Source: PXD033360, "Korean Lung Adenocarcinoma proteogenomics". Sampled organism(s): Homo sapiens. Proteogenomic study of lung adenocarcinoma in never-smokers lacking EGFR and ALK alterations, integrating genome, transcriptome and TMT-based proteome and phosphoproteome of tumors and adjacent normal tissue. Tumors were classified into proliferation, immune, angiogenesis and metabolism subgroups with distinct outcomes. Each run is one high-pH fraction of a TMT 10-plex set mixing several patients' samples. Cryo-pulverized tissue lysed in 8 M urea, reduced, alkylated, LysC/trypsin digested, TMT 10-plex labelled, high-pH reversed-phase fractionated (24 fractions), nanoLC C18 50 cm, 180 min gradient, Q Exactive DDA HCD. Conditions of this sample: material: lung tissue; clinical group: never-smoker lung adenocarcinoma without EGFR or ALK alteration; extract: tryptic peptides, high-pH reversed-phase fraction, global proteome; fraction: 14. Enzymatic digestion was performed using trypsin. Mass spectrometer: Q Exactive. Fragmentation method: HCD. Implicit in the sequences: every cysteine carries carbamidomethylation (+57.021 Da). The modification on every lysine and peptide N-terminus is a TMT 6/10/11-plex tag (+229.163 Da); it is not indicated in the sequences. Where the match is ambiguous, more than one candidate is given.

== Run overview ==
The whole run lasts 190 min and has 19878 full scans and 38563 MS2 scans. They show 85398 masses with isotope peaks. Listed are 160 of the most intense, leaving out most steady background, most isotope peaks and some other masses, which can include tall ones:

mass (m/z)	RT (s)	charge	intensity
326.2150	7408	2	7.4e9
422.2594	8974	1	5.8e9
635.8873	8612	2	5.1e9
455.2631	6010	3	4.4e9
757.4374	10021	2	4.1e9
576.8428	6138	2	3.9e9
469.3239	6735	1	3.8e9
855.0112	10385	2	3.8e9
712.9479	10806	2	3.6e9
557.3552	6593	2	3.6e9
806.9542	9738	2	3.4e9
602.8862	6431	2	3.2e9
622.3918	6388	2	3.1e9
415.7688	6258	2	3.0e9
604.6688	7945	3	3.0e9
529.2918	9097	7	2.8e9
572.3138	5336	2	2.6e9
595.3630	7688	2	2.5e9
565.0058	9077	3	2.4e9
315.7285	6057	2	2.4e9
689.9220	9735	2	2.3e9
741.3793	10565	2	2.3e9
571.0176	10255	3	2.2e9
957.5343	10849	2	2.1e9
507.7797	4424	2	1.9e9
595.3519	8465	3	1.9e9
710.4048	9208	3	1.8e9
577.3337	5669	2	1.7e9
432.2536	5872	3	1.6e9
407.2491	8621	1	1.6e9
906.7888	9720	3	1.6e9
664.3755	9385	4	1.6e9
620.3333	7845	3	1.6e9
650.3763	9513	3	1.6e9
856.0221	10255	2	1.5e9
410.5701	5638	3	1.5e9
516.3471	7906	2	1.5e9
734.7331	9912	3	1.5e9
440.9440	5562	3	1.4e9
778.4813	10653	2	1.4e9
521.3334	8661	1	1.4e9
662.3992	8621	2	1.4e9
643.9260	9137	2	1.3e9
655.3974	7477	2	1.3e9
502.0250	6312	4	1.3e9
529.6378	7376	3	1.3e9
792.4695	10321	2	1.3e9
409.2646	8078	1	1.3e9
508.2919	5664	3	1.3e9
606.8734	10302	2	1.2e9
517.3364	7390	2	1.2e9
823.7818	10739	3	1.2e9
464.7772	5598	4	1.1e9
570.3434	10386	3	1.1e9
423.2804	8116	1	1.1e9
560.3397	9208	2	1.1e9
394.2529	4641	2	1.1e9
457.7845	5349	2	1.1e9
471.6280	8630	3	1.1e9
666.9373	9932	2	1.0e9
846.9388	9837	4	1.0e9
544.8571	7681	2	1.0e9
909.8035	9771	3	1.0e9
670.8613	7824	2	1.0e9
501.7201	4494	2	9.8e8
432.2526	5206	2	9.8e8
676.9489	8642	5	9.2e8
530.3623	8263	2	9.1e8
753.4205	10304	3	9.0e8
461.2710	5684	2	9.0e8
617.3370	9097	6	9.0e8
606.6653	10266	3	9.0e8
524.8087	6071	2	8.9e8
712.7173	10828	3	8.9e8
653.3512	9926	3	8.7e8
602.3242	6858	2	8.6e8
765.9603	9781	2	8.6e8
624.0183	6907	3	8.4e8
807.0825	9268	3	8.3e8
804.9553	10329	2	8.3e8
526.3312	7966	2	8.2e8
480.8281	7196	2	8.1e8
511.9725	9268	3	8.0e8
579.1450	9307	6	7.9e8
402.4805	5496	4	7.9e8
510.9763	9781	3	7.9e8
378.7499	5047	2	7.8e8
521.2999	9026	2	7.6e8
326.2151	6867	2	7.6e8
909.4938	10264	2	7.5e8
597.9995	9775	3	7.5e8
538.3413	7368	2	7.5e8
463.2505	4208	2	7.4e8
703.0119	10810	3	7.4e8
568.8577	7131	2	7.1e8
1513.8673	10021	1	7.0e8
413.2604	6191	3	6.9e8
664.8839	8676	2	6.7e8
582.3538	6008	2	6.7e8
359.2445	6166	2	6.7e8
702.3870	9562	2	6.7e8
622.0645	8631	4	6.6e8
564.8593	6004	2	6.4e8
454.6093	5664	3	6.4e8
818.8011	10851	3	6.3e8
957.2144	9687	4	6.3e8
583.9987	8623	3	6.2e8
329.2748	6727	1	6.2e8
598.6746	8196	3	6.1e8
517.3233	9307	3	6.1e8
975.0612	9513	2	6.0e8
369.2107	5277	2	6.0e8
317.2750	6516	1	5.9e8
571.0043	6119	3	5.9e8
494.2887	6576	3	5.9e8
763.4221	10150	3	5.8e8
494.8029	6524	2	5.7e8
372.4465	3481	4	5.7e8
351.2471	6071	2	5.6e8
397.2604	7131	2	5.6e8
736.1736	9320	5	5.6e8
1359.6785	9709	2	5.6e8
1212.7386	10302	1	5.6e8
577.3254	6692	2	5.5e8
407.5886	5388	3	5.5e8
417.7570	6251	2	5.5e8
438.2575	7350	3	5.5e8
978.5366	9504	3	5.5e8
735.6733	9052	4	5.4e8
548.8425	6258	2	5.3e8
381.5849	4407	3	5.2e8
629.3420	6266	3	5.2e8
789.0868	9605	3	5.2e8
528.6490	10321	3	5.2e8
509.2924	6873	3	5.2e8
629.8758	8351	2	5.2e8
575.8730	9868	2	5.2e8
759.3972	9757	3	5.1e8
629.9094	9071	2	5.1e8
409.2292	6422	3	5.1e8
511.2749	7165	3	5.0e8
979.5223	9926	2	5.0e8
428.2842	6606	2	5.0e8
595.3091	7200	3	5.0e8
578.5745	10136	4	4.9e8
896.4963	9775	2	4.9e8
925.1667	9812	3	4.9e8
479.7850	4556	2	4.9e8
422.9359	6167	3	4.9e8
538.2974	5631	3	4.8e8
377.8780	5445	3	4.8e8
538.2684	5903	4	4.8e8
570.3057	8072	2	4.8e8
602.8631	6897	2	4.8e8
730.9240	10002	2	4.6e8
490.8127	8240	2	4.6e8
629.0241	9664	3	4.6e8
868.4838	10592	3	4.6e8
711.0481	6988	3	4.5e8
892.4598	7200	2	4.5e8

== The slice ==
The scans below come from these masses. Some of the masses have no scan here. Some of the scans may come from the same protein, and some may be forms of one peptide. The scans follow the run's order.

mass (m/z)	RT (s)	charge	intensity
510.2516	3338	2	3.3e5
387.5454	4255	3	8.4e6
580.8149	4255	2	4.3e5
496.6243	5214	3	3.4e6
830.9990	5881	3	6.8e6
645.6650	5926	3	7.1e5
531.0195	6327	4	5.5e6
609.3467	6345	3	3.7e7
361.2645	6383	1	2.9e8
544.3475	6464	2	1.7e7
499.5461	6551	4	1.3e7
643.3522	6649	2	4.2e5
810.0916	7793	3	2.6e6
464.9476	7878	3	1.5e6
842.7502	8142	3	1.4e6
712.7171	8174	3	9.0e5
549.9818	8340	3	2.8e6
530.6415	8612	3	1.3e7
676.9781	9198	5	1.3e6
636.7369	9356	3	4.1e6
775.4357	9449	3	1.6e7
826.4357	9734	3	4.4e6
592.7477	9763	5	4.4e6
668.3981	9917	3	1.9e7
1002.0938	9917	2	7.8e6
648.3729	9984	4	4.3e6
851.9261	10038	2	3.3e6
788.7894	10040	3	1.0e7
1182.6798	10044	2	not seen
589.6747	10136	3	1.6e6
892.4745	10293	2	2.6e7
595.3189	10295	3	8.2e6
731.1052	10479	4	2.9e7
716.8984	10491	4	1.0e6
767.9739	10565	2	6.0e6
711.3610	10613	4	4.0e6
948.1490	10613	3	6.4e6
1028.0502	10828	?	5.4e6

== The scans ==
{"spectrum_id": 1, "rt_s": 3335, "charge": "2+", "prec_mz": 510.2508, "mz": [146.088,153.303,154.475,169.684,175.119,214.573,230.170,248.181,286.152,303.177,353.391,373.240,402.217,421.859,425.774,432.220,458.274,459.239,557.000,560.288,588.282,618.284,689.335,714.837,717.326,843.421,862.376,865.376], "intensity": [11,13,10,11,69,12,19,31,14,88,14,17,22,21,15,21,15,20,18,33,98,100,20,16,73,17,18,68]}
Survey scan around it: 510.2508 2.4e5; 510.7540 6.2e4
Candidate: GDGEEQR (confident)
From: Grainyhead-like protein 2 homolog (GRHL2, Q6ISB3)
Fragment matches: 175.119 = y1, 230.170 = whole tag, 286.152 = y2-NH3, 303.177 = y2, 402.217 = b2, 432.220 = y3, 459.239 = b3, 560.288 = a4, 588.282 = b4, 618.284 = y5, 717.326 = b5

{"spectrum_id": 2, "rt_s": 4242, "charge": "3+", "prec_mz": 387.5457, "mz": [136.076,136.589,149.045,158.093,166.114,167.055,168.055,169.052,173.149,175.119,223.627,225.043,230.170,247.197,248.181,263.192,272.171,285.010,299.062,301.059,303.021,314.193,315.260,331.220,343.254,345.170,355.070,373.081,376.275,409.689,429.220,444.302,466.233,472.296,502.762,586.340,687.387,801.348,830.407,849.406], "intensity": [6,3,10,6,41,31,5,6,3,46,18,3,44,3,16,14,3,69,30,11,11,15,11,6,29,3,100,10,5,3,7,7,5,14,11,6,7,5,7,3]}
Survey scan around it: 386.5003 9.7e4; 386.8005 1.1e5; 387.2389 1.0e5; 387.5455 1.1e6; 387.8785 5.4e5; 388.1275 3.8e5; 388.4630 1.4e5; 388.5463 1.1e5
Candidate: LENEDRR (confident)
From: Alpha-1-antitrypsin (SERPINA1, P01009)
Fragment matches: 158.093 = y1-NH3, 166.114 = y2++, 175.119 = y1, 223.627 = y3++, 230.170 = whole tag, 314.193 = y2-NH3, 315.260 = a1, 331.220 = y2, 343.254 = b1, 345.170 = y5++, 409.689 = y6++, 429.220 = y3-NH3, 444.302 = a2, 472.296 = b2, 586.340 = b3, 801.348 = y6-NH3, 830.407 = b5

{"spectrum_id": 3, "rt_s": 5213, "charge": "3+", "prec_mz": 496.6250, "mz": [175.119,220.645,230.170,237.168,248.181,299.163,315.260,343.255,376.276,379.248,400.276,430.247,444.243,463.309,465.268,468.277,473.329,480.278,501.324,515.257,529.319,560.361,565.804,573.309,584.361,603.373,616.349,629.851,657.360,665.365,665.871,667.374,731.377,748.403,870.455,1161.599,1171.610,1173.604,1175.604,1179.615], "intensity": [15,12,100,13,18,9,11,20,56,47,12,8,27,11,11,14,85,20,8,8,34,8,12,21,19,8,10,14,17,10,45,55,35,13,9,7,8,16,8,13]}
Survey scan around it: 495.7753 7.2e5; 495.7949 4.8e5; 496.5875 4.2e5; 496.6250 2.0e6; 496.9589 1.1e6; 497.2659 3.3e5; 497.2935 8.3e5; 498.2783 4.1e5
Candidate: IGESDRQPK (confident)
From: Very large A-kinase anchor protein (CRYBG3, Q68DQ2)
Fragment matches: 230.170 = whole tag, 237.168 = y2++, 315.260 = a1, 343.255 = b1, 376.276 = y1, 379.248 = y4++, 400.276 = b2, 444.243 = b6++, 473.329 = y2, 480.278 = y6++, 501.324 = a3, 529.319 = b3, 573.309 = y8++, 584.361 = y3-NH3, 616.349 = b4, 731.377 = b5, 870.455 = b6-NH3

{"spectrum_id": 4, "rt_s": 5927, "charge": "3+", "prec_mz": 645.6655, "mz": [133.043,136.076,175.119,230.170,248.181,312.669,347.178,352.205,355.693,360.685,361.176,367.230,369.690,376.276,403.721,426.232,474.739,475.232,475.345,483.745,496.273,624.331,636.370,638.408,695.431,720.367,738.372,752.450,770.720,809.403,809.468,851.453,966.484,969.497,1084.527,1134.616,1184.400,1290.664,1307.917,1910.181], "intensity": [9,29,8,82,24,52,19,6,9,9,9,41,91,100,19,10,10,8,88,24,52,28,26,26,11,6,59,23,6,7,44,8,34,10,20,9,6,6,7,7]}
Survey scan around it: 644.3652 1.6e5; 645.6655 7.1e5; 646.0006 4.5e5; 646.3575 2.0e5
Candidate: HEQNIDCGGGYVK (confident)
From: Calreticulin (CALR, P27797)
Fragment matches: 133.043 = immonium C(cam), 136.076 = immonium Y, 230.170 = whole tag, 312.669 = b3++, 360.685 = b4-H2O++, 361.176 = b4-NH3++, 367.230 = b1, 369.690 = b4++, 376.276 = y1, 426.232 = b5++, 474.739 = b6-H2O++, 475.232 = b6-NH3++, 475.345 = y2, 483.745 = b6++, 496.273 = b2, 624.331 = b3, 638.408 = y3, 695.431 = y4, 720.367 = y11++, 738.372 = b4, 752.450 = y5, 809.468 = y6, 851.453 = b5, 966.484 = b6, 969.497 = y7, 1084.527 = y8

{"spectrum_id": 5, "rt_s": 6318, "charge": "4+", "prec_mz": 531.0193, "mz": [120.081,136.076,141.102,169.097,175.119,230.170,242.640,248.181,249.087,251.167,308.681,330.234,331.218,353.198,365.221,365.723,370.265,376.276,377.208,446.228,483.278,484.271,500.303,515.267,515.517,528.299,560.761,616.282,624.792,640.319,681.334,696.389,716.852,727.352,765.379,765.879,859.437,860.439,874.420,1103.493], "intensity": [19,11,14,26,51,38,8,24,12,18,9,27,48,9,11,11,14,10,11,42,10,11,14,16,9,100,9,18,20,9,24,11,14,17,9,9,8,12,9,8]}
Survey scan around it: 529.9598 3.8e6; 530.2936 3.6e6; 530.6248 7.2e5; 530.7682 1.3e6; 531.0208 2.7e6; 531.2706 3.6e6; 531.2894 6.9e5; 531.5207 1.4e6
Candidate: M[Oxidation]TNPAIQNDFSYYRR (fairly confident)
From: CYFIP-related Rac1 interactor B (CYRIB, Q9NUQ9)
Fragment matches: 120.081 = immonium F, 136.076 = immonium Y, 141.102 = PA-CO internal, 169.097 = PA internal, 175.119 = y1, 230.170 = whole tag, 331.218 = y2, 377.208 = b1, 446.228 = y6++, 528.299 = b3-CH4SO, 560.761 = y8++, 616.282 = y9-NH3++, 624.792 = y9++, 640.319 = y4-NH3, 681.334 = y10++, 696.389 = b5-CH4SO, 716.852 = y11++, 727.352 = y5-NH3, 765.379 = y12++, 765.879 = y12++ isotope, 874.420 = y6-NH3, 1103.493 = y8-NH3

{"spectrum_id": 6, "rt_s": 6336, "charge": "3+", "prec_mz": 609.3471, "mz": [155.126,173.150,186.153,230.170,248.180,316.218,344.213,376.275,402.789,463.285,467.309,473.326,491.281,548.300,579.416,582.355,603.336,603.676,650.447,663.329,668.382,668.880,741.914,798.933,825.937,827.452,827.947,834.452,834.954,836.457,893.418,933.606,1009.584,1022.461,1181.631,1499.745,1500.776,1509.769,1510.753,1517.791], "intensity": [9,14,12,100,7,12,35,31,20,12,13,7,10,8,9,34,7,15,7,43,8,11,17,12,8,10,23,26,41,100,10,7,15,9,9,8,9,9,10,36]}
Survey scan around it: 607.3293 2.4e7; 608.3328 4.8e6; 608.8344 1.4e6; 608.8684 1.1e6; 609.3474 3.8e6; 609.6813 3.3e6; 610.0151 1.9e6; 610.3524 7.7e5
Candidate: NFGDTEEAKK (confident)
From: Alpha-1-antitrypsin (SERPINA1, P01009)
Fragment matches: 230.170 = whole tag, 316.218 = a1, 344.213 = b1, 376.275 = y1, 402.789 = y3++, 463.285 = a2, 467.309 = y4++, 491.281 = b2, 548.300 = b3, 582.355 = y6++, 603.676 = prec-NH3+++, 663.329 = b4, 668.382 = y8++, 668.880 = y8++ isotope, 741.914 = y9++, 893.418 = b6, 933.606 = y4, 1022.461 = b7

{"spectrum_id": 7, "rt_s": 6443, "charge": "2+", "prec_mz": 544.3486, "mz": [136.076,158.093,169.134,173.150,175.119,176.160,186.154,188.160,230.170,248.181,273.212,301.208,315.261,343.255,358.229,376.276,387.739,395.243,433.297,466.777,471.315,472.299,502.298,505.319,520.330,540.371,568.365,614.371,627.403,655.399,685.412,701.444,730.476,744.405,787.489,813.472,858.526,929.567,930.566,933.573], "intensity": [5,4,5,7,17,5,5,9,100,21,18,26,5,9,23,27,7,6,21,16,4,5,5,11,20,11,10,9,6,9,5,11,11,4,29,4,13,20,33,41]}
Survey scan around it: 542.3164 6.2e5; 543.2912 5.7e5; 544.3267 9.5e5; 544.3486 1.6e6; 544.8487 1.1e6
Candidate: AGPLSGK (confident)
From: Probable ATP-dependent RNA helicase DDX5 (DDX5, P17844)
Fragment matches: 230.170 = whole tag, 273.212 = a1, 301.208 = b1, 358.229 = b2, 376.276 = y1, 433.297 = y2, 520.330 = y3, 540.371 = a4, 568.365 = b4, 627.403 = a5, 655.399 = b5, 787.489 = y6

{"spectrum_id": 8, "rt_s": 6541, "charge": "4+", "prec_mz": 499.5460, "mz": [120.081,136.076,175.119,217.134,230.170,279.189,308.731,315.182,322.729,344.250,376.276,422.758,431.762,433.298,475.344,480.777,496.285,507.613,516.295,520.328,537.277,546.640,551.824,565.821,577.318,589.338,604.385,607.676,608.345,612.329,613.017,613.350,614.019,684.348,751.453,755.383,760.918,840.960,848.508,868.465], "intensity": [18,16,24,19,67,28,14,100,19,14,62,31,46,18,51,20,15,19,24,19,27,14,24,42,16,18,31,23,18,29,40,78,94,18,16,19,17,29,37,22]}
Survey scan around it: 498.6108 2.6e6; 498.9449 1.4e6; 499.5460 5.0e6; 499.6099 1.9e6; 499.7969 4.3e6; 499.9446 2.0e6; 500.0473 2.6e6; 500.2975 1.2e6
Candidate: GKW[Dioxidation]ERPFEVK (fairly confident)
From: Alpha-1-antitrypsin (SERPINA1, P01009)
Fragment matches: 120.081 = immonium F, 230.170 = whole tag, 322.729 = b2++, 376.276 = y1, 422.758 = b3-H2O++, 431.762 = b3++, 475.344 = y2, 496.285 = b4++, 507.613 = b8+++, 565.821 = b5-NH3++, 604.385 = y3, 751.453 = y4, 760.918 = b8++, 848.508 = y5

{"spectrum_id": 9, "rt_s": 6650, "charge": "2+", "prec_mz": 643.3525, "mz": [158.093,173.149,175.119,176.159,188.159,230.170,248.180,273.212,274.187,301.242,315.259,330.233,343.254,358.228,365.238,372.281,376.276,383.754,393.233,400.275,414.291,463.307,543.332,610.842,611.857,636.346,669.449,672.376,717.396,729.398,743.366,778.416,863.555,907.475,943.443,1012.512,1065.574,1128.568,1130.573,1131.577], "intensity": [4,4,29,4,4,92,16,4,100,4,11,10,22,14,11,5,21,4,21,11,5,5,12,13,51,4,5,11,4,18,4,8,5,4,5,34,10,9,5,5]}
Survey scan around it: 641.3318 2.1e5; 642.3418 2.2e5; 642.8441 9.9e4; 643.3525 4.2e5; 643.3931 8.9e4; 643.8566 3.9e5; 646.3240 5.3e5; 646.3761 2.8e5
Candidate: LAEEGPADVR (confident)
From: Protocadherin-7 (PCDH7, O60245)
Fragment matches: 158.093 = y1-NH3, 175.119 = y1, 230.170 = whole tag, 274.187 = y2, 315.259 = a1, 343.254 = b1, 414.291 = b2, 543.332 = b3, 672.376 = b4, 729.398 = b5, 743.366 = y7, 943.443 = y9, 1012.512 = b8

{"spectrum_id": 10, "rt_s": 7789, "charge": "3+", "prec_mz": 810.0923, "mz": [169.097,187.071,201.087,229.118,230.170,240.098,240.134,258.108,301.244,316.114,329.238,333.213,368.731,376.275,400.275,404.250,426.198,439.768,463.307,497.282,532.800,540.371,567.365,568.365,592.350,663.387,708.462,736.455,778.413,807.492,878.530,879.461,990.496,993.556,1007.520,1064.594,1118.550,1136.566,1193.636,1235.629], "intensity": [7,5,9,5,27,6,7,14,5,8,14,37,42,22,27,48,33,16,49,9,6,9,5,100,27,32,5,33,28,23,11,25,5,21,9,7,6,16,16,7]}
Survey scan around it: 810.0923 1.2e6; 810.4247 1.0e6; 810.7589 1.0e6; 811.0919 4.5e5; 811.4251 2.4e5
Candidate: VAPAPAAADAEVEQTDAESK (confident)
From: A-kinase anchor protein 8 (AKAP8, O43823)
Fragment matches: 169.097 = AP internal, 187.071 = AD internal, 201.087 = AE internal, 229.118 = EV internal, 230.170 = whole tag, 240.098 = EQ-H2O internal, 240.134 = APA internal, 258.108 = EQ internal, 301.244 = a1, 316.114 = DAE internal, 329.238 = b1, 376.275 = y1, 400.275 = b2, 426.198 = PAAAD internal, 463.307 = y2, 540.371 = a4, 568.365 = b4, 592.350 = y3, 663.387 = y4, 708.462 = a6, 736.455 = b6, 778.413 = y5, 807.492 = b7, 878.530 = b8, 879.461 = y6, 990.496 = y7-NH3, 993.556 = b9, 1007.520 = y7, 1064.594 = b10, 1118.550 = y8-H2O, 1136.566 = y8, 1193.636 = b11, 1235.629 = y9

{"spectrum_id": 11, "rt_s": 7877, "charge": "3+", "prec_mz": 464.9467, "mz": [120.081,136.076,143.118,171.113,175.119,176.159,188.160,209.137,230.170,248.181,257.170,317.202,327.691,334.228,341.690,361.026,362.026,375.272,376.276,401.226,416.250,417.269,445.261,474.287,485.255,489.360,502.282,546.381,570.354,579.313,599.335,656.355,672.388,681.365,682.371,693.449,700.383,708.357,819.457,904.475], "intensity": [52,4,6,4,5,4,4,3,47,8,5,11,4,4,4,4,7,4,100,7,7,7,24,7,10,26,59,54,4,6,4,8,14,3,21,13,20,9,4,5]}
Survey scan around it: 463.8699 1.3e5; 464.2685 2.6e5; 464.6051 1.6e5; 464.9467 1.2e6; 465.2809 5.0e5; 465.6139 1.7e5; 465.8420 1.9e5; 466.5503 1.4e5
Candidate: SQGPTFGIK (confident)
From: C-1-tetrahydrofolate synthase, cytoplasmic (MTHFD1, P11586)
Fragment matches: 120.081 = immonium F, 143.118 = GI-CO internal, 171.113 = GI internal, 230.170 = whole tag, 317.202 = b1, 376.276 = y1, 417.269 = a2, 445.261 = b2, 474.287 = a3, 485.255 = b3-NH3, 489.360 = y2, 502.282 = b3, 546.381 = y3, 599.335 = b4, 672.388 = a5, 682.371 = b5-H2O, 693.449 = y4, 700.383 = b5, 904.475 = b7

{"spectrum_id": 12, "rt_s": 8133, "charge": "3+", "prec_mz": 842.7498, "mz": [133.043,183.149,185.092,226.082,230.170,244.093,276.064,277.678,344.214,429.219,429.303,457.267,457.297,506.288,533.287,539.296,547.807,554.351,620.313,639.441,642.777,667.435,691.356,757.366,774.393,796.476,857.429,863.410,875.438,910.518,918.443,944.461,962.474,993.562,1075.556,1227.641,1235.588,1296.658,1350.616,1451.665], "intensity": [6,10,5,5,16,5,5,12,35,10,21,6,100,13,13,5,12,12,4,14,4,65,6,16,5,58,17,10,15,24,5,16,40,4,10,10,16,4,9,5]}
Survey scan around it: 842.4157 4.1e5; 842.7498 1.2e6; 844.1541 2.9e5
Candidate: NLPIENTTDCLSTM[Oxidation]ASVCRV (fairly confident)
From: CYFIP-related Rac1 interactor B (CYRIB, Q9NUQ9)
Fragment matches: 133.043 = immonium C(cam), 226.082 = EN-H2O internal, 230.170 = whole tag, 244.093 = EN internal, 276.064 = DC internal, 344.214 = b1, 429.303 = a2, 457.297 = b2, 533.287 = y4, 554.351 = b3, 620.313 = y5, 639.441 = a4, 667.435 = b4, 691.356 = y6, 774.393 = y7-CH4SO, 796.476 = b5, 875.438 = y8-CH4SO, 910.518 = b6, 962.474 = y9-CH4SO, 993.562 = b7-H2O, 1075.556 = y10-CH4SO, 1227.641 = b9, 1235.588 = y11-CH4SO, 1350.616 = y12-CH4SO, 1451.665 = y13-CH4SO

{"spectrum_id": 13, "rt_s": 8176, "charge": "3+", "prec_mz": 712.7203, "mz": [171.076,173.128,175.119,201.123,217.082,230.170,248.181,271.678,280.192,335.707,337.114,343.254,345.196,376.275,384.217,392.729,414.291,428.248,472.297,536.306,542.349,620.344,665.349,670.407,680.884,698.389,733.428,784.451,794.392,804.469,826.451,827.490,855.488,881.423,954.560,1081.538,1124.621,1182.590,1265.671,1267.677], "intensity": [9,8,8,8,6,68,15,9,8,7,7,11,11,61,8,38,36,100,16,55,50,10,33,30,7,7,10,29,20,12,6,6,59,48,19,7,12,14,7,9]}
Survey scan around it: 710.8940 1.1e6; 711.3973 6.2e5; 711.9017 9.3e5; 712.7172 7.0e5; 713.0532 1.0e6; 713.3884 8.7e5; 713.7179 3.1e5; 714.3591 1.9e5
Candidate: LAQQNAVTSLSEECK (confident)
From: Protein-tyrosine kinase 2-beta (PTK2B, Q14289)
Fragment matches: 173.128 = VT-CO internal, 201.123 = VT internal, 217.082 = SE internal, 230.170 = whole tag, 343.254 = b1, 376.275 = y1, 414.291 = b2, 536.306 = y2, 542.349 = b3, 665.349 = y3, 670.407 = b4, 784.451 = b5, 794.392 = y4, 827.490 = a6, 855.488 = b6, 881.423 = y5, 954.560 = b7, 1081.538 = y7, 1124.621 = b9-H2O, 1182.590 = y8

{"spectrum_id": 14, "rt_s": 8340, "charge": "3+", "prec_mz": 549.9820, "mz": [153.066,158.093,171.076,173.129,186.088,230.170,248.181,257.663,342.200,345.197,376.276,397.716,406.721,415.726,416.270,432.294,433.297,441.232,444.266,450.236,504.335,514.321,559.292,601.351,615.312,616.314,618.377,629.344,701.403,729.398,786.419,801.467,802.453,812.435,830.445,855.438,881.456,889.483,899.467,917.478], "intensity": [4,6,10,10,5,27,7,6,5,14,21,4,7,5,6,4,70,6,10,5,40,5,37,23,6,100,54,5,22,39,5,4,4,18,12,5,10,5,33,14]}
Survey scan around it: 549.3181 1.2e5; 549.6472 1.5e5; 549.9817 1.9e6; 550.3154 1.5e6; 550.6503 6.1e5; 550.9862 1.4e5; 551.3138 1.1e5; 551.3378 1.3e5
Candidate: DVDGLTSINAGK (confident)
From: C-1-tetrahydrofolate synthase, cytoplasmic (MTHFD1, P11586)
Fragment matches: 158.093 = NA-CO internal, 186.088 = NA internal, 230.170 = whole tag, 345.197 = b1, 376.276 = y1, 416.270 = a2, 433.297 = y2, 444.266 = b2, 504.335 = y3, 559.292 = b3, 601.351 = y4-NH3, 616.314 = b4, 618.377 = y4, 701.403 = a5, 729.398 = b5, 801.467 = y6-NH3, 802.453 = a6, 812.435 = b6-H2O, 830.445 = b6, 889.483 = a7, 899.467 = b7-H2O, 917.478 = b7

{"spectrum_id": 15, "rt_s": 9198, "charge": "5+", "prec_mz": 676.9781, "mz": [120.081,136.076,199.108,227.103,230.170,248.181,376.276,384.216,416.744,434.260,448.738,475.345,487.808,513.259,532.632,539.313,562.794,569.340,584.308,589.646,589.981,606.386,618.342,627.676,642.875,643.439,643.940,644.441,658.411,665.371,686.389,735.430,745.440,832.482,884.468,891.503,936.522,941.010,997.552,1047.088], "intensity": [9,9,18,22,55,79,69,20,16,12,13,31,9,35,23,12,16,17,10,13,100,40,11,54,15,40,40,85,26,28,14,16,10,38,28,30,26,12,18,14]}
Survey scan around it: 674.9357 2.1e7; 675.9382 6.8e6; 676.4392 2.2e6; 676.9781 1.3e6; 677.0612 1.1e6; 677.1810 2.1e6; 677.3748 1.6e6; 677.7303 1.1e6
Candidate: TAHLDEEVNKGDILVVATGQPEMVK (confident)
From: C-1-tetrahydrofolate synthase, cytoplasmic (MTHFD1, P11586)
Fragment matches: 199.108 = PE-CO internal, 227.103 = PE internal, 230.170 = whole tag, 376.276 = y1, 384.216 = b5++, 416.744 = y5++, 448.738 = b6++, 475.345 = y2, 513.259 = b7++, 532.632 = b10+++, 539.313 = b3, 562.794 = b8++, 589.981 = b12+++, 606.386 = y3, 627.676 = b13+++, 665.371 = b14+++, 735.430 = y4, 832.482 = y5, 884.468 = b12++, 941.010 = b13++, 997.552 = b14++, 1047.088 = b15++

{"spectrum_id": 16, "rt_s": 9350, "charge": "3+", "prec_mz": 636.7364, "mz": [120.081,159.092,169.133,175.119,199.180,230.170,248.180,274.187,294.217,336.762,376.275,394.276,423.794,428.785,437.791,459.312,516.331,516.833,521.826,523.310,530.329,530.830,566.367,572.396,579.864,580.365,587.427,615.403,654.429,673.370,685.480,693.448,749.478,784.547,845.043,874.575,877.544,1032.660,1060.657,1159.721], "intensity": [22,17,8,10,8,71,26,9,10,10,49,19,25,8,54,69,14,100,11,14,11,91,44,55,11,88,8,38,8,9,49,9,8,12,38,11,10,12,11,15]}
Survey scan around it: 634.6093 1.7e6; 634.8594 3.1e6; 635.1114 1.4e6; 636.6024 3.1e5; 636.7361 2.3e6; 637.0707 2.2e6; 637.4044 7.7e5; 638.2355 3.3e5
Candidate: KLSSWVLLM[Oxidation]K (confident)
From: Alpha-1-antitrypsin (SERPINA1, P01009)
Fragment matches: 159.092 = immonium W, 230.170 = whole tag, 294.217 = b1++, 376.275 = y1, 394.276 = b3++, 428.785 = b4-H2O++, 437.791 = b4++, 459.312 = y2-CH4SO, 521.826 = b5-H2O++, 523.310 = y2, 530.830 = b5++, 572.396 = y3-CH4SO, 580.365 = b6++, 587.427 = b1, 615.403 = prec-CH4SO+++, 685.480 = y4-CH4SO, 693.448 = b8++, 749.478 = y4, 784.547 = y5-CH4SO, 874.575 = b4, 1032.660 = a5, 1060.657 = b5, 1159.721 = b6

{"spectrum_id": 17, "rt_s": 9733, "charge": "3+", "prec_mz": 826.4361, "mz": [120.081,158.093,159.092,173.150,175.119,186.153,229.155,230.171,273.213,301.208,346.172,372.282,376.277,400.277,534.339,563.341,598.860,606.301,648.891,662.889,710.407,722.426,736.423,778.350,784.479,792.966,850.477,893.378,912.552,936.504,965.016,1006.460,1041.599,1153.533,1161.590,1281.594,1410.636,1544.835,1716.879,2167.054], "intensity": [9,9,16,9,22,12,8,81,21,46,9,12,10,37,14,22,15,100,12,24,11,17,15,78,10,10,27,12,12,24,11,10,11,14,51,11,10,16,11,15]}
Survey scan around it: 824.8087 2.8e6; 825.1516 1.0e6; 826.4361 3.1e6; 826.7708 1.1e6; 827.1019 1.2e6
Candidate: AVYFKEQFLDGDGWTSR (confident)
From: Calreticulin (CALR, P27797)
Fragment matches: 120.081 = immonium F, 158.093 = y1-NH3, 159.092 = immonium W, 175.119 = y1, 230.171 = whole tag, 273.213 = a1, 301.208 = b1, 346.172 = y3-NH3, 372.282 = a2, 400.277 = b2, 534.339 = b5++, 563.341 = b3, 598.860 = b6++, 606.301 = y5, 662.889 = b7++, 710.407 = b4, 736.423 = b8++, 778.350 = y7, 792.966 = b9++, 850.477 = b10++, 893.378 = y8, 936.504 = b12++, 965.016 = b13++, 1006.460 = y9, 1153.533 = y10, 1281.594 = y11, 1410.636 = y12

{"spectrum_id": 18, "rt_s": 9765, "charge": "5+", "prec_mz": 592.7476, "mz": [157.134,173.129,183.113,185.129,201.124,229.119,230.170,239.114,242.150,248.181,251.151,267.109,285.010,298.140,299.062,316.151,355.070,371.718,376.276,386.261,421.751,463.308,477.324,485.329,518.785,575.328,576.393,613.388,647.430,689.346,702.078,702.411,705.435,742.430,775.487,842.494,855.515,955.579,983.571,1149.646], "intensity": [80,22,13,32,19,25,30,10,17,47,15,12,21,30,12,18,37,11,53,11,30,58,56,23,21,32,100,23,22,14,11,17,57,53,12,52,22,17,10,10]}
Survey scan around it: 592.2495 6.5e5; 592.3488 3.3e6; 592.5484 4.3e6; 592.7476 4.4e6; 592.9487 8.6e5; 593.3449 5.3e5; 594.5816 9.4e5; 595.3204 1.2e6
Candidate: ALLDSLQLGPDSLTVHLIHEVTK picked at isotope +2 (fairly confident)
From: Neutral alpha-glucosidase AB (GANAB, Q14697)
Fragment matches: 230.170 = whole tag, 298.140 = LDS-H2O internal, 316.151 = LDS internal, 376.276 = y1, 421.751 = y5++, 477.324 = y2, 576.393 = y3, 705.435 = y4, 842.494 = y5, 955.579 = y6, 1149.646 = y19-H2O++

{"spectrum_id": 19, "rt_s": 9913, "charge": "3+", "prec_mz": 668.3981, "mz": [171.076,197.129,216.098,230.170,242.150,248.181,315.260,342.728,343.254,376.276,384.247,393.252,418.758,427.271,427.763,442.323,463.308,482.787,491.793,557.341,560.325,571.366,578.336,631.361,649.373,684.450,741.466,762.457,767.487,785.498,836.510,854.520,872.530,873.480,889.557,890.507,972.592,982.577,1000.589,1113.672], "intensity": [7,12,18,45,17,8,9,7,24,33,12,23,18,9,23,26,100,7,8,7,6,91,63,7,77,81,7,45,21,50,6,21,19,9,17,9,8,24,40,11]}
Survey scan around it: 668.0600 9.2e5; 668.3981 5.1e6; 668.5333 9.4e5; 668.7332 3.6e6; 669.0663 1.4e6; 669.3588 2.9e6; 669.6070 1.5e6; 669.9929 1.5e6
Candidate: IVELTSQLQLADSK (confident)
From: Protein phosphatase 1 regulatory subunit 21 (PPP1R21, Q6ZMI0)
Fragment matches: 216.098 = SQ internal, 230.170 = whole tag, 242.150 = QL internal, 315.260 = a1, 343.254 = b1, 376.276 = y1, 442.323 = b2, 463.308 = y2, 560.325 = y3-H2O, 571.366 = b3, 578.336 = y3, 631.361 = y4-H2O, 649.373 = y4, 684.450 = b4, 762.457 = y5, 767.487 = b5-H2O, 785.498 = b5, 854.520 = b6-H2O, 872.530 = b6, 890.507 = y6, 972.592 = a7, 982.577 = b7-H2O, 1000.589 = b7, 1113.672 = b8

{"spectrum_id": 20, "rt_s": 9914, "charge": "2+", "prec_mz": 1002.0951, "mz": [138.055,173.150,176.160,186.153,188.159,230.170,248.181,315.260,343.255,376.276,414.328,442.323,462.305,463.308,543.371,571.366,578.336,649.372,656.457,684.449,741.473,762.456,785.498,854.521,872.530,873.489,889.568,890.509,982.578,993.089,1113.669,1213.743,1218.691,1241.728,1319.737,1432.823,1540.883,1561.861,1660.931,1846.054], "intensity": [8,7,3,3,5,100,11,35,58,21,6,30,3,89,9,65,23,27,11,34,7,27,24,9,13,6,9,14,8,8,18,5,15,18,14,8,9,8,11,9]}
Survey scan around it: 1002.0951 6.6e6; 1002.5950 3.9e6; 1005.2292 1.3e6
Same neutral mass as scan 19, at another charge and at about the same time. The peaks in common include that scan's b6, b8, y1, y2, y3, y4, y5 and y6.
Candidate: IVELTSQLQLADSK (confident)
From: Protein phosphatase 1 regulatory subunit 21 (PPP1R21, Q6ZMI0)
Fragment matches: 230.170 = whole tag, 315.260 = a1, 343.255 = b1, 376.276 = y1, 414.328 = a2, 442.323 = b2, 463.308 = y2, 543.371 = a3, 571.366 = b3, 578.336 = y3, 649.372 = y4, 656.457 = a4, 684.449 = b4, 762.456 = y5, 785.498 = b5, 854.521 = b6-H2O, 872.530 = b6, 873.489 = y6-NH3, 890.509 = y6, 982.578 = b7-H2O, 993.089 = prec-H2O++, 1113.669 = b8, 1213.743 = a9, 1218.691 = y9, 1241.728 = b9, 1319.737 = y10, 1432.823 = y11, 1540.883 = b12, 1561.861 = y12, 1660.931 = y13

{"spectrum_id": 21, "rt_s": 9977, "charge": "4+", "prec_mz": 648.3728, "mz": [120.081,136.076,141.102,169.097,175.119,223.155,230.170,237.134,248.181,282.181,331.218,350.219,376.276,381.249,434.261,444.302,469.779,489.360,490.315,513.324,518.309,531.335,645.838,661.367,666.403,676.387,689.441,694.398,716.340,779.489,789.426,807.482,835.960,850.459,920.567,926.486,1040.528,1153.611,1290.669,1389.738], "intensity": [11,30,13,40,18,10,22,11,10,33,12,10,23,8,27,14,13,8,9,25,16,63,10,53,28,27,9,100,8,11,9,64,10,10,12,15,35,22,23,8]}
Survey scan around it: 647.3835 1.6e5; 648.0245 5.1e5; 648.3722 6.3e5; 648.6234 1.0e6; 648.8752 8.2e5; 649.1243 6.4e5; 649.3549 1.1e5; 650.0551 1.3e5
Candidate: TLSYLLPAIVHINHQPFLER (confident)
From: Probable ATP-dependent RNA helicase DDX5 (DDX5, P17844)
Fragment matches: 120.081 = immonium F, 136.076 = immonium Y, 141.102 = PA-CO internal, 169.097 = PA internal, 175.119 = y1, 230.170 = whole tag, 237.134 = VH internal, 282.181 = LPA internal, 331.218 = b1, 350.219 = IVH internal, 381.249 = PAIV internal, 444.302 = b2, 513.324 = b3-H2O, 518.309 = PAIVH internal, 531.335 = b3, 645.838 = y10++, 661.367 = y5, 666.403 = a4, 676.387 = b16+++, 694.398 = b4, 779.489 = a5, 789.426 = y6, 807.482 = b5, 835.960 = y14++, 920.567 = b6, 926.486 = y7, 1040.528 = y8, 1153.611 = y9, 1290.669 = y10, 1389.738 = y11

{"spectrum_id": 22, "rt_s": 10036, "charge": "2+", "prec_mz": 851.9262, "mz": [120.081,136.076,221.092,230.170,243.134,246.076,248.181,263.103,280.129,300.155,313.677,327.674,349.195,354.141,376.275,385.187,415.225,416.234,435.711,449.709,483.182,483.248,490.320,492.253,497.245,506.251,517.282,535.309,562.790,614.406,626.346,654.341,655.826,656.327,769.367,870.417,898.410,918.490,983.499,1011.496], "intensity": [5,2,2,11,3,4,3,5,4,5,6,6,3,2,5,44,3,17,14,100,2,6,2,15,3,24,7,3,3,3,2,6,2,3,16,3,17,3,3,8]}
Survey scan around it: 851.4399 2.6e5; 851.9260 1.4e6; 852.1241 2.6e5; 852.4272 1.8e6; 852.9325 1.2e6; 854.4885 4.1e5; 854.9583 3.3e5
Candidate: ADTHDEILEGLNF (confident)
From: Alpha-1-antitrypsin (SERPINA1, P01009)
Fragment matches: 120.081 = immonium F, 230.170 = whole tag, 243.134 = EI internal, 263.103 = y2-NH3, 280.129 = y2, 300.155 = LEG internal, 354.141 = DTH internal, 416.234 = b2, 449.709 = b6++, 483.182 = THDE internal, 497.245 = b7-H2O++, 506.251 = b7++, 517.282 = b3, 562.790 = b8++, 626.346 = a4, 654.341 = b4, 655.826 = b10++, 656.327 = b10++ isotope, 769.367 = b5, 870.417 = a6, 898.410 = b6, 983.499 = a7, 1011.496 = b7

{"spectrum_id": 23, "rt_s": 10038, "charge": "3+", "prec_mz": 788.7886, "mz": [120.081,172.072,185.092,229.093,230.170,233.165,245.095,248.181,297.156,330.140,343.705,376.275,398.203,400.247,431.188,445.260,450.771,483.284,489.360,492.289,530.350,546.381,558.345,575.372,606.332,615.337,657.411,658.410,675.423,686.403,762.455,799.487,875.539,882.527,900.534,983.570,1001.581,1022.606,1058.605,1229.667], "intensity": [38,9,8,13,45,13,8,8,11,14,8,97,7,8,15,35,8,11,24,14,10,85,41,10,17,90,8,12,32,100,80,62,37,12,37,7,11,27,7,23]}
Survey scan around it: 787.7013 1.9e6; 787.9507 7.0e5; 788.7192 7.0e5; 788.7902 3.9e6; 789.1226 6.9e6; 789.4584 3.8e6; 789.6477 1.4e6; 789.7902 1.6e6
Candidate: SQLQLTTGNGLFLSEGLK (confident)
From: Alpha-1-antitrypsin (SERPINA1, P01009)
Fragment matches: 120.081 = immonium F, 172.072 = GN internal, 229.093 = GNG internal, 230.170 = whole tag, 330.140 = TGNG internal, 376.275 = y1, 445.260 = b2, 489.360 = y2, 530.350 = a3, 546.381 = y3, 558.345 = b3, 657.411 = y4-H2O, 658.410 = a4, 675.423 = y4, 686.403 = b4, 762.455 = y5, 799.487 = b5, 875.539 = y6, 882.527 = b6-H2O, 900.534 = b6, 983.570 = b7-H2O, 1001.581 = b7, 1022.606 = y7, 1058.605 = b8, 1229.667 = b10

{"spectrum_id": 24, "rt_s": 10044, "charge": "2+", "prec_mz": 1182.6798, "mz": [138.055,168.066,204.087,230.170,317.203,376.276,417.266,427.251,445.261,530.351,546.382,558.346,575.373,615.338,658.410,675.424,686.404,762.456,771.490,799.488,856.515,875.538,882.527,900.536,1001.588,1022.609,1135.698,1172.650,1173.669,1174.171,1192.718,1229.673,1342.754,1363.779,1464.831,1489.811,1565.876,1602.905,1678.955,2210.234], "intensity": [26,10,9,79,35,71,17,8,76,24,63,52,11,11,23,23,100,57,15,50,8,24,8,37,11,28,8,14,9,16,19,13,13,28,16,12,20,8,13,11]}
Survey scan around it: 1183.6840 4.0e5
The same neutral mass as scan 23, at another charge and at about the same time. The peaks in common include scan 23's b7, b10, y1, y3, y4, y5, y6 and y7.
Candidate: SQLQLTTGNGLFLSEGLK (confident)
From: Alpha-1-antitrypsin (SERPINA1, P01009)
Fragment matches: 230.170 = whole tag, 317.203 = b1, 376.276 = y1, 417.266 = a2, 427.251 = b2-H2O, 445.261 = b2, 530.351 = a3, 546.382 = y3, 558.346 = b3, 658.410 = a4, 675.424 = y4, 686.404 = b4, 762.456 = y5, 771.490 = a5, 799.488 = b5, 875.538 = y6, 882.527 = b6-H2O, 900.536 = b6, 1001.588 = b7, 1022.609 = y7, 1135.698 = y8, 1172.650 = b9, 1173.669 = prec-H2O++, 1174.171 = prec-NH3++, 1192.718 = y9, 1229.673 = b10, 1342.754 = b11, 1363.779 = y11, 1464.831 = y12, 1489.811 = b12, 1565.876 = y13, 1602.905 = b13, 1678.955 = y14

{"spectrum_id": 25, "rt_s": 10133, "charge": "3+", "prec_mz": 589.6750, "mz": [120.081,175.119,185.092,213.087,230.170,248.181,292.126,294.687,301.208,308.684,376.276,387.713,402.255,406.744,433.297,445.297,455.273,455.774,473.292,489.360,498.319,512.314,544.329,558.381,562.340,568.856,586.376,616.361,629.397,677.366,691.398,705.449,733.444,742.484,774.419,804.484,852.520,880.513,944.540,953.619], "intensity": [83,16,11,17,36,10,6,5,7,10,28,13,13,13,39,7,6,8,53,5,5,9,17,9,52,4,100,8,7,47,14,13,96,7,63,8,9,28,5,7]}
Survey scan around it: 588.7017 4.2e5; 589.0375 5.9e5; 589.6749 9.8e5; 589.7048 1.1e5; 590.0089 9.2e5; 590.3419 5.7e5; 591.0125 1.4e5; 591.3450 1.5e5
Candidate: ATAIFFLPDEGK (confident)
From: Alpha-1-antitrypsin (SERPINA1, P01009)
Fragment matches: 120.081 = immonium F, 185.092 = PD-CO internal, 213.087 = PD internal, 230.170 = whole tag, 301.208 = b1, 376.276 = y1, 387.713 = y5++, 402.255 = b2, 433.297 = y2, 445.297 = a3, 473.292 = b3, 544.329 = y3-H2O, 558.381 = a4, 562.340 = y3, 586.376 = b4, 677.366 = y4, 705.449 = a5, 733.444 = b5, 774.419 = y5, 852.520 = a6, 880.513 = b6

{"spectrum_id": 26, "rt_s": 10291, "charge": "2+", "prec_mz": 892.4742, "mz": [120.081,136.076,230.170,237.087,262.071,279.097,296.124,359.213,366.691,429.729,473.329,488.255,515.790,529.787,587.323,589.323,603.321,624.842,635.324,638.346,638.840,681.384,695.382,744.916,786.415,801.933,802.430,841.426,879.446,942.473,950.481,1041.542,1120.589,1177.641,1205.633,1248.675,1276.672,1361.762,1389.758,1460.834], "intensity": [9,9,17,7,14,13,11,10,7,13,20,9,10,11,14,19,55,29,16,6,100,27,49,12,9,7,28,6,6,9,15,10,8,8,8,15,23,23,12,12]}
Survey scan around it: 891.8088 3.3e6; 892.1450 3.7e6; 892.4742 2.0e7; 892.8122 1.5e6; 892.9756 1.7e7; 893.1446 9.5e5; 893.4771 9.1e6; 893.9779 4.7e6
Candidate: ELDRDTVFALVNY (confident)
From: Alpha-1-antitrypsin (SERPINA1, P01009)
Fragment matches: 120.081 = immonium F, 136.076 = immonium Y, 230.170 = whole tag, 279.097 = y2-NH3, 296.124 = y2, 359.213 = b1, 529.787 = b7++, 587.323 = b3, 603.321 = b8++, 638.840 = b9++, 695.382 = b10++, 744.916 = b11++, 801.933 = b12++, 841.426 = b5-NH3, 942.473 = b6-NH3, 1177.641 = a8, 1205.633 = b8, 1248.675 = a9, 1276.672 = b9, 1361.762 = a10, 1389.758 = b10

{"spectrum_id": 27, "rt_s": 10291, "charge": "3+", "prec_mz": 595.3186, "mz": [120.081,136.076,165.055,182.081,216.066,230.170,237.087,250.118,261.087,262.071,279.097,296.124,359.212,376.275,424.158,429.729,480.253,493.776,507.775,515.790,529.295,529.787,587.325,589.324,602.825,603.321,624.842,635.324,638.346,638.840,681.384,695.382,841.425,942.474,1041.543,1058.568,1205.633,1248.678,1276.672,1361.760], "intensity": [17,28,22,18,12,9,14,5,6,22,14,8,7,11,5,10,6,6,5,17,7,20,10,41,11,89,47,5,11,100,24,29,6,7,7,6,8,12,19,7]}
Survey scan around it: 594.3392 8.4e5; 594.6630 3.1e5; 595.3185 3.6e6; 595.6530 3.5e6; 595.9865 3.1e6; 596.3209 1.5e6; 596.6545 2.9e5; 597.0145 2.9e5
The same neutral mass as scan 26, in a different charge state and at about the same time. Shared peaks include that scan's b3, b7++, b8, b8++, b9, b9++, b10++ and y2.
Candidate: ELDRDTVFALVNY (confident)
From: Alpha-1-antitrypsin (SERPINA1, P01009)
Fragment matches: 120.081 = immonium F, 136.076 = immonium Y, 182.081 = y1, 230.170 = whole tag, 279.097 = y2-NH3, 296.124 = y2, 359.212 = b1, 429.729 = b5++, 480.253 = b6++, 529.787 = b7++, 587.325 = b3, 603.321 = b8++, 638.840 = b9++, 695.382 = b10++, 841.425 = b5-NH3, 942.474 = b6-NH3, 1058.568 = b7, 1205.633 = b8, 1248.678 = a9, 1276.672 = b9

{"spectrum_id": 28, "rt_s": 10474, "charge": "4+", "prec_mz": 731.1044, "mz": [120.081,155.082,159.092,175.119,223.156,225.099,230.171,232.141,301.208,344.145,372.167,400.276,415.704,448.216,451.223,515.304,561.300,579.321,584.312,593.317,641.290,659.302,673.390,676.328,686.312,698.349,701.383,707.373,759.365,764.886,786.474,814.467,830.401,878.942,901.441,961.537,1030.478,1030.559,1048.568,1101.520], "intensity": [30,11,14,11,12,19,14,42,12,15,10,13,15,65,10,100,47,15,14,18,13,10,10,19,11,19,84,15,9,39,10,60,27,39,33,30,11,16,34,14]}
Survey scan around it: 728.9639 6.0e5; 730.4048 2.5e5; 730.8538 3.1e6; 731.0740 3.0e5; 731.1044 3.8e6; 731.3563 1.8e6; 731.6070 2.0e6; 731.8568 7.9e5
Candidate: AVDWIFSHIDDLDAEAAM[Oxidation]DISEGR (confident)
From: Ubiquitin carboxyl-terminal hydrolase 5 (USP5, P45974)
Fragment matches: 120.081 = immonium F, 159.092 = immonium W, 175.119 = y1, 225.099 = SH internal, 230.171 = whole tag, 232.141 = y2, 301.208 = b1, 344.145 = IDD internal, 372.167 = FSH internal, 400.276 = b2, 448.216 = y4, 515.304 = b3, 561.300 = y5, 584.312 = b8-H2O++, 593.317 = b8++, 659.302 = y6-NH3, 673.390 = a4, 676.328 = y6, 701.383 = b4, 707.373 = b10++, 759.365 = y7-CH4SO, 764.886 = b11++, 786.474 = a5, 814.467 = b5, 830.401 = y8-CH4SO, 878.942 = b13++, 901.441 = y9-CH4SO, 961.537 = b6, 1030.478 = y10-CH4SO, 1030.559 = b7-H2O, 1048.568 = b7, 1101.520 = y11-CH4SO

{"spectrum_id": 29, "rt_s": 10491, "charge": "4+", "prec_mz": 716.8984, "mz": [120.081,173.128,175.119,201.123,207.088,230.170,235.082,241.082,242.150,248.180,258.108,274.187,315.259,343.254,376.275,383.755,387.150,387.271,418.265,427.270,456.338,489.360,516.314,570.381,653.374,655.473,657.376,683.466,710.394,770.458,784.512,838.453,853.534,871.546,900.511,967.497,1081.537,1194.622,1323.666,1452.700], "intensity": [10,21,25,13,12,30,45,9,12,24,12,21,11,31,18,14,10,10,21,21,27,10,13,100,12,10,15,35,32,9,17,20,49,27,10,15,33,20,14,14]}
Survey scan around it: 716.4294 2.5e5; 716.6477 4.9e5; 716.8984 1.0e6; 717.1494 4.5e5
Candidate: IINLTSVLSLQEEINEQGHEVLR picked at isotope +1 (confident)
From: DNA mismatch repair protein Mlh1 (MLH1, P40692)
Fragment matches: 173.128 = LS-CO internal, 175.119 = y1, 201.123 = LS internal, 230.170 = whole tag, 242.150 = LQ internal, 258.108 = QE internal, 315.259 = a1, 343.254 = b1, 387.150 = QEE internal, 387.271 = y3, 456.338 = b2, 516.314 = y4, 570.381 = b3, 653.374 = y5, 655.473 = a4, 683.466 = b4, 710.394 = y6, 784.512 = b5, 838.453 = y7, 853.534 = b6-H2O, 871.546 = b6, 967.497 = y8, 1081.537 = y9, 1194.622 = y10, 1323.666 = y11, 1452.700 = y12

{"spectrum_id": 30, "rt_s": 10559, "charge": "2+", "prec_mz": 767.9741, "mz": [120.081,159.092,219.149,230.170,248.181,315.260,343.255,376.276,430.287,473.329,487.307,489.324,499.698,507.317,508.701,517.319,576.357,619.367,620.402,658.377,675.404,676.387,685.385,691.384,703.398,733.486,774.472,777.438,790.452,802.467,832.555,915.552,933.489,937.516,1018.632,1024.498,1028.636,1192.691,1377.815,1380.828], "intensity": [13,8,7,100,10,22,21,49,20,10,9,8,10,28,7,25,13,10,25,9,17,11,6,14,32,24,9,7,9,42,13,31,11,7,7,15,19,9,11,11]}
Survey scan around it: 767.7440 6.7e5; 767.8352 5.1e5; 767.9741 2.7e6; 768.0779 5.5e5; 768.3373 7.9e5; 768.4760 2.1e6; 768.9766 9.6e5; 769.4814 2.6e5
Candidate: LSSWVLLMK (confident)
From: Alpha-1-antitrypsin (SERPINA1, P01009)
Fragment matches: 159.092 = immonium W, 230.170 = whole tag, 315.260 = a1, 343.255 = b1, 376.276 = y1, 430.287 = b2, 489.324 = a3, 507.317 = y2, 517.319 = b3, 620.402 = y3, 675.404 = a4, 685.385 = b4-H2O, 703.398 = b4, 733.486 = y4, 774.472 = a5, 802.467 = b5, 832.555 = y5, 915.552 = b6, 1018.632 = y6, 1028.636 = b7, 1192.691 = y8

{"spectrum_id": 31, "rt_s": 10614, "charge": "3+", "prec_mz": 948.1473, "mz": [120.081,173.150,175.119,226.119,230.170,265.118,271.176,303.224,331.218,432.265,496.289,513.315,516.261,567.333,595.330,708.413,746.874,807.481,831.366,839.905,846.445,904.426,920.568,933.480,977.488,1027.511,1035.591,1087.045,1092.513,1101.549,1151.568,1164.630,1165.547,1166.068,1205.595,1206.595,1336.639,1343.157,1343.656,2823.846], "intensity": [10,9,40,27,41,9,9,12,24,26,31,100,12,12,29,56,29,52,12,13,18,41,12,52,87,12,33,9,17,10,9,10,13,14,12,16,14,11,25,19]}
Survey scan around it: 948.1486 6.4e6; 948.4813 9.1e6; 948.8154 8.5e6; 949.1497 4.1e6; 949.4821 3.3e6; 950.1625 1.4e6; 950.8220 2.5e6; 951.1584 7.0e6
Candidate: TTYLVLDEADRMLDMGFEPQIR (confident)
From: Probable ATP-dependent RNA helicase DDX5 (DDX5, P17844)
Fragment matches: 120.081 = immonium F, 175.119 = y1, 226.119 = PQ internal, 230.170 = whole tag, 265.118 = TY internal, 271.176 = y2-NH3, 303.224 = a1, 331.218 = b1, 432.265 = b2, 496.289 = y4-NH3, 513.315 = y4, 516.261 = DRML internal, 567.333 = a3, 595.330 = b3, 708.413 = b4, 746.874 = y12++, 807.481 = b5, 839.905 = y14++, 846.445 = y7, 904.426 = y15++, 920.568 = b6, 933.480 = b14++, 977.488 = y8, 1027.511 = b16++, 1035.591 = b7, 1092.513 = y9, 1164.630 = b8, 1205.595 = y10, 1206.595 = y10 isotope, 1336.639 = y11

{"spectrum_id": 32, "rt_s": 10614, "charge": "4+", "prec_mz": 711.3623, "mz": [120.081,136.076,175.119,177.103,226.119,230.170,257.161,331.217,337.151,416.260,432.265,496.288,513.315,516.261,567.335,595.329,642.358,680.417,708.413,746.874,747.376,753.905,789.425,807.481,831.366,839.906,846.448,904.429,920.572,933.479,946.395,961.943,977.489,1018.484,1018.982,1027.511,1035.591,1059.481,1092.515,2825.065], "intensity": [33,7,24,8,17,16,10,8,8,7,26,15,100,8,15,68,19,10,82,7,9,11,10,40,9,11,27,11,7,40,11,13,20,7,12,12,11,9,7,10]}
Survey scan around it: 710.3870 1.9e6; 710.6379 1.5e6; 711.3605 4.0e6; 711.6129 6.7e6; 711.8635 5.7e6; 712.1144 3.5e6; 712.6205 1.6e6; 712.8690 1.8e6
The same neutral mass as scan 31, in a different charge state and at about the same time. Shared peaks include that scan's y1, y4, y7, y8, y9, y12++, y14++ and y15++.
Candidate: TTYLVLDEADRMLDMGFEPQIR (confident)
From: Probable ATP-dependent RNA helicase DDX5 (DDX5, P17844)
Fragment matches: 120.081 = immonium F, 136.076 = immonium Y, 175.119 = y1, 226.119 = PQ internal, 230.170 = whole tag, 257.161 = y4++, 331.217 = b1, 416.260 = y3, 432.265 = b2, 496.288 = y4-NH3, 513.315 = y4, 516.261 = DRML internal, 567.335 = a3, 595.329 = b3, 642.358 = y5, 680.417 = a4, 708.413 = b4, 746.874 = y12++, 747.376 = y12++ isotope, 753.905 = b11++, 789.425 = y6, 807.481 = b5, 839.906 = y14++, 846.448 = y7, 904.429 = y15++, 920.572 = b6, 933.479 = b14++, 961.943 = y16++, 977.489 = y8, 1018.484 = y17++, 1018.982 = y17++ isotope, 1027.511 = b16++, 1035.591 = b7, 1092.515 = y9

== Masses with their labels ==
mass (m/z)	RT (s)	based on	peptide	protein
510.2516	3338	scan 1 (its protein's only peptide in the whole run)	GDGEEQR	GRHL2 (rests on one peptide)
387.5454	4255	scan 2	LENEDRR	SERPINA1
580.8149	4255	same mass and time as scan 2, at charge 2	LENEDRR	SERPINA1
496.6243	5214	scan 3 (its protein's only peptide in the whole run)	IGESDRQPK	CRYBG3 (rests on one peptide)
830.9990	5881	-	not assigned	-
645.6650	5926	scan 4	HEQNIDCGGGYVK	CALR
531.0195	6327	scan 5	M[Oxidation]TNPAIQNDFSYYRR	CYRIB
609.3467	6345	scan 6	NFGDTEEAKK	SERPINA1
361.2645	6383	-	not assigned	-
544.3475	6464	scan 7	AGPLSGK	DDX5
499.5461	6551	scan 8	GKW[Dioxidation]ERPFEVK	SERPINA1
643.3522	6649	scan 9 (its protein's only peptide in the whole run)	LAEEGPADVR	PCDH7 (rests on one peptide)
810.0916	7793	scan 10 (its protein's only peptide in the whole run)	VAPAPAAADAEVEQTDAESK	AKAP8 (rests on one peptide)
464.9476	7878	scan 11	SQGPTFGIK	MTHFD1
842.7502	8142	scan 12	NLPIENTTDCLSTM[Oxidation]ASVCRV	CYRIB
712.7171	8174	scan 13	LAQQNAVTSLSEECK	PTK2B
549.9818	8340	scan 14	DVDGLTSINAGK	MTHFD1
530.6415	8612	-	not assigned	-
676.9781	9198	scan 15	TAHLDEEVNKGDILVVATGQPEMVK	MTHFD1
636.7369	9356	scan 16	KLSSWVLLM[Oxidation]K	SERPINA1
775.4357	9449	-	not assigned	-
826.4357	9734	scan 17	AVYFKEQFLDGDGWTSR	CALR
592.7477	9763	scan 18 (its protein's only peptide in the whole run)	ALLDSLQLGPDSLTVHLIHEVTK picked at isotope +2	GANAB (rests on one peptide)
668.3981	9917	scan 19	IVELTSQLQLADSK	PPP1R21
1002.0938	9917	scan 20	IVELTSQLQLADSK	PPP1R21
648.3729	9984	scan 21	TLSYLLPAIVHINHQPFLER	DDX5
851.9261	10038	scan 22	ADTHDEILEGLNF	SERPINA1
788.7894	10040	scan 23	SQLQLTTGNGLFLSEGLK	SERPINA1
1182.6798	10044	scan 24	SQLQLTTGNGLFLSEGLK	SERPINA1
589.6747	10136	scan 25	ATAIFFLPDEGK	SERPINA1
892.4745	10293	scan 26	ELDRDTVFALVNY	SERPINA1
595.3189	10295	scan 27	ELDRDTVFALVNY	SERPINA1
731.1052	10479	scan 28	AVDWIFSHIDDLDAEAAM[Oxidation]DISEGR	USP5
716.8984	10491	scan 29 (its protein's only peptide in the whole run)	IINLTSVLSLQEEINEQGHEVLR picked at isotope +1	MLH1 (rests on one peptide)
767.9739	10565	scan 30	LSSWVLLMK	SERPINA1
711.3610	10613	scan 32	TTYLVLDEADRMLDMGFEPQIR	DDX5
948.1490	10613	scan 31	TTYLVLDEADRMLDMGFEPQIR	DDX5
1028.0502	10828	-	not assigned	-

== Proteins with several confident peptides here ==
- Scans 2, 6, 8, 16, 22, 23, 24, 25, 26, 27 and 30: 9 peptides of Alpha-1-antitrypsin (SERPINA1, P01009). These scans cover residues 94-106, 132-149, 170-179, 199-211, 216-225, 258-267, 272-283 and 300-306 of its 418 residues.
- Scans 4 and 17: 2 peptides of Calreticulin (CALR, P27797). These scans cover residues 20-36 and 99-111 of its 417 residues.
- Scans 5 and 12: 2 peptides of CYFIP-related Rac1 interactor B (CYRIB, Q9NUQ9). These scans cover residues 147-161 and 214-233 of its 324 residues.
- Scans 7, 21, 31 and 32: 3 peptides of Probable ATP-dependent RNA helicase DDX5 (DDX5, P17844). These scans cover residues 26-32, 145-164 and 242-263 of its 614 residues.
- Scans 11, 14 and 15: 3 peptides of C-1-tetrahydrofolate synthase, cytoplasmic (MTHFD1, P11586). These scans cover residues 123-134, 199-223 and 413-421 of its 935 residues.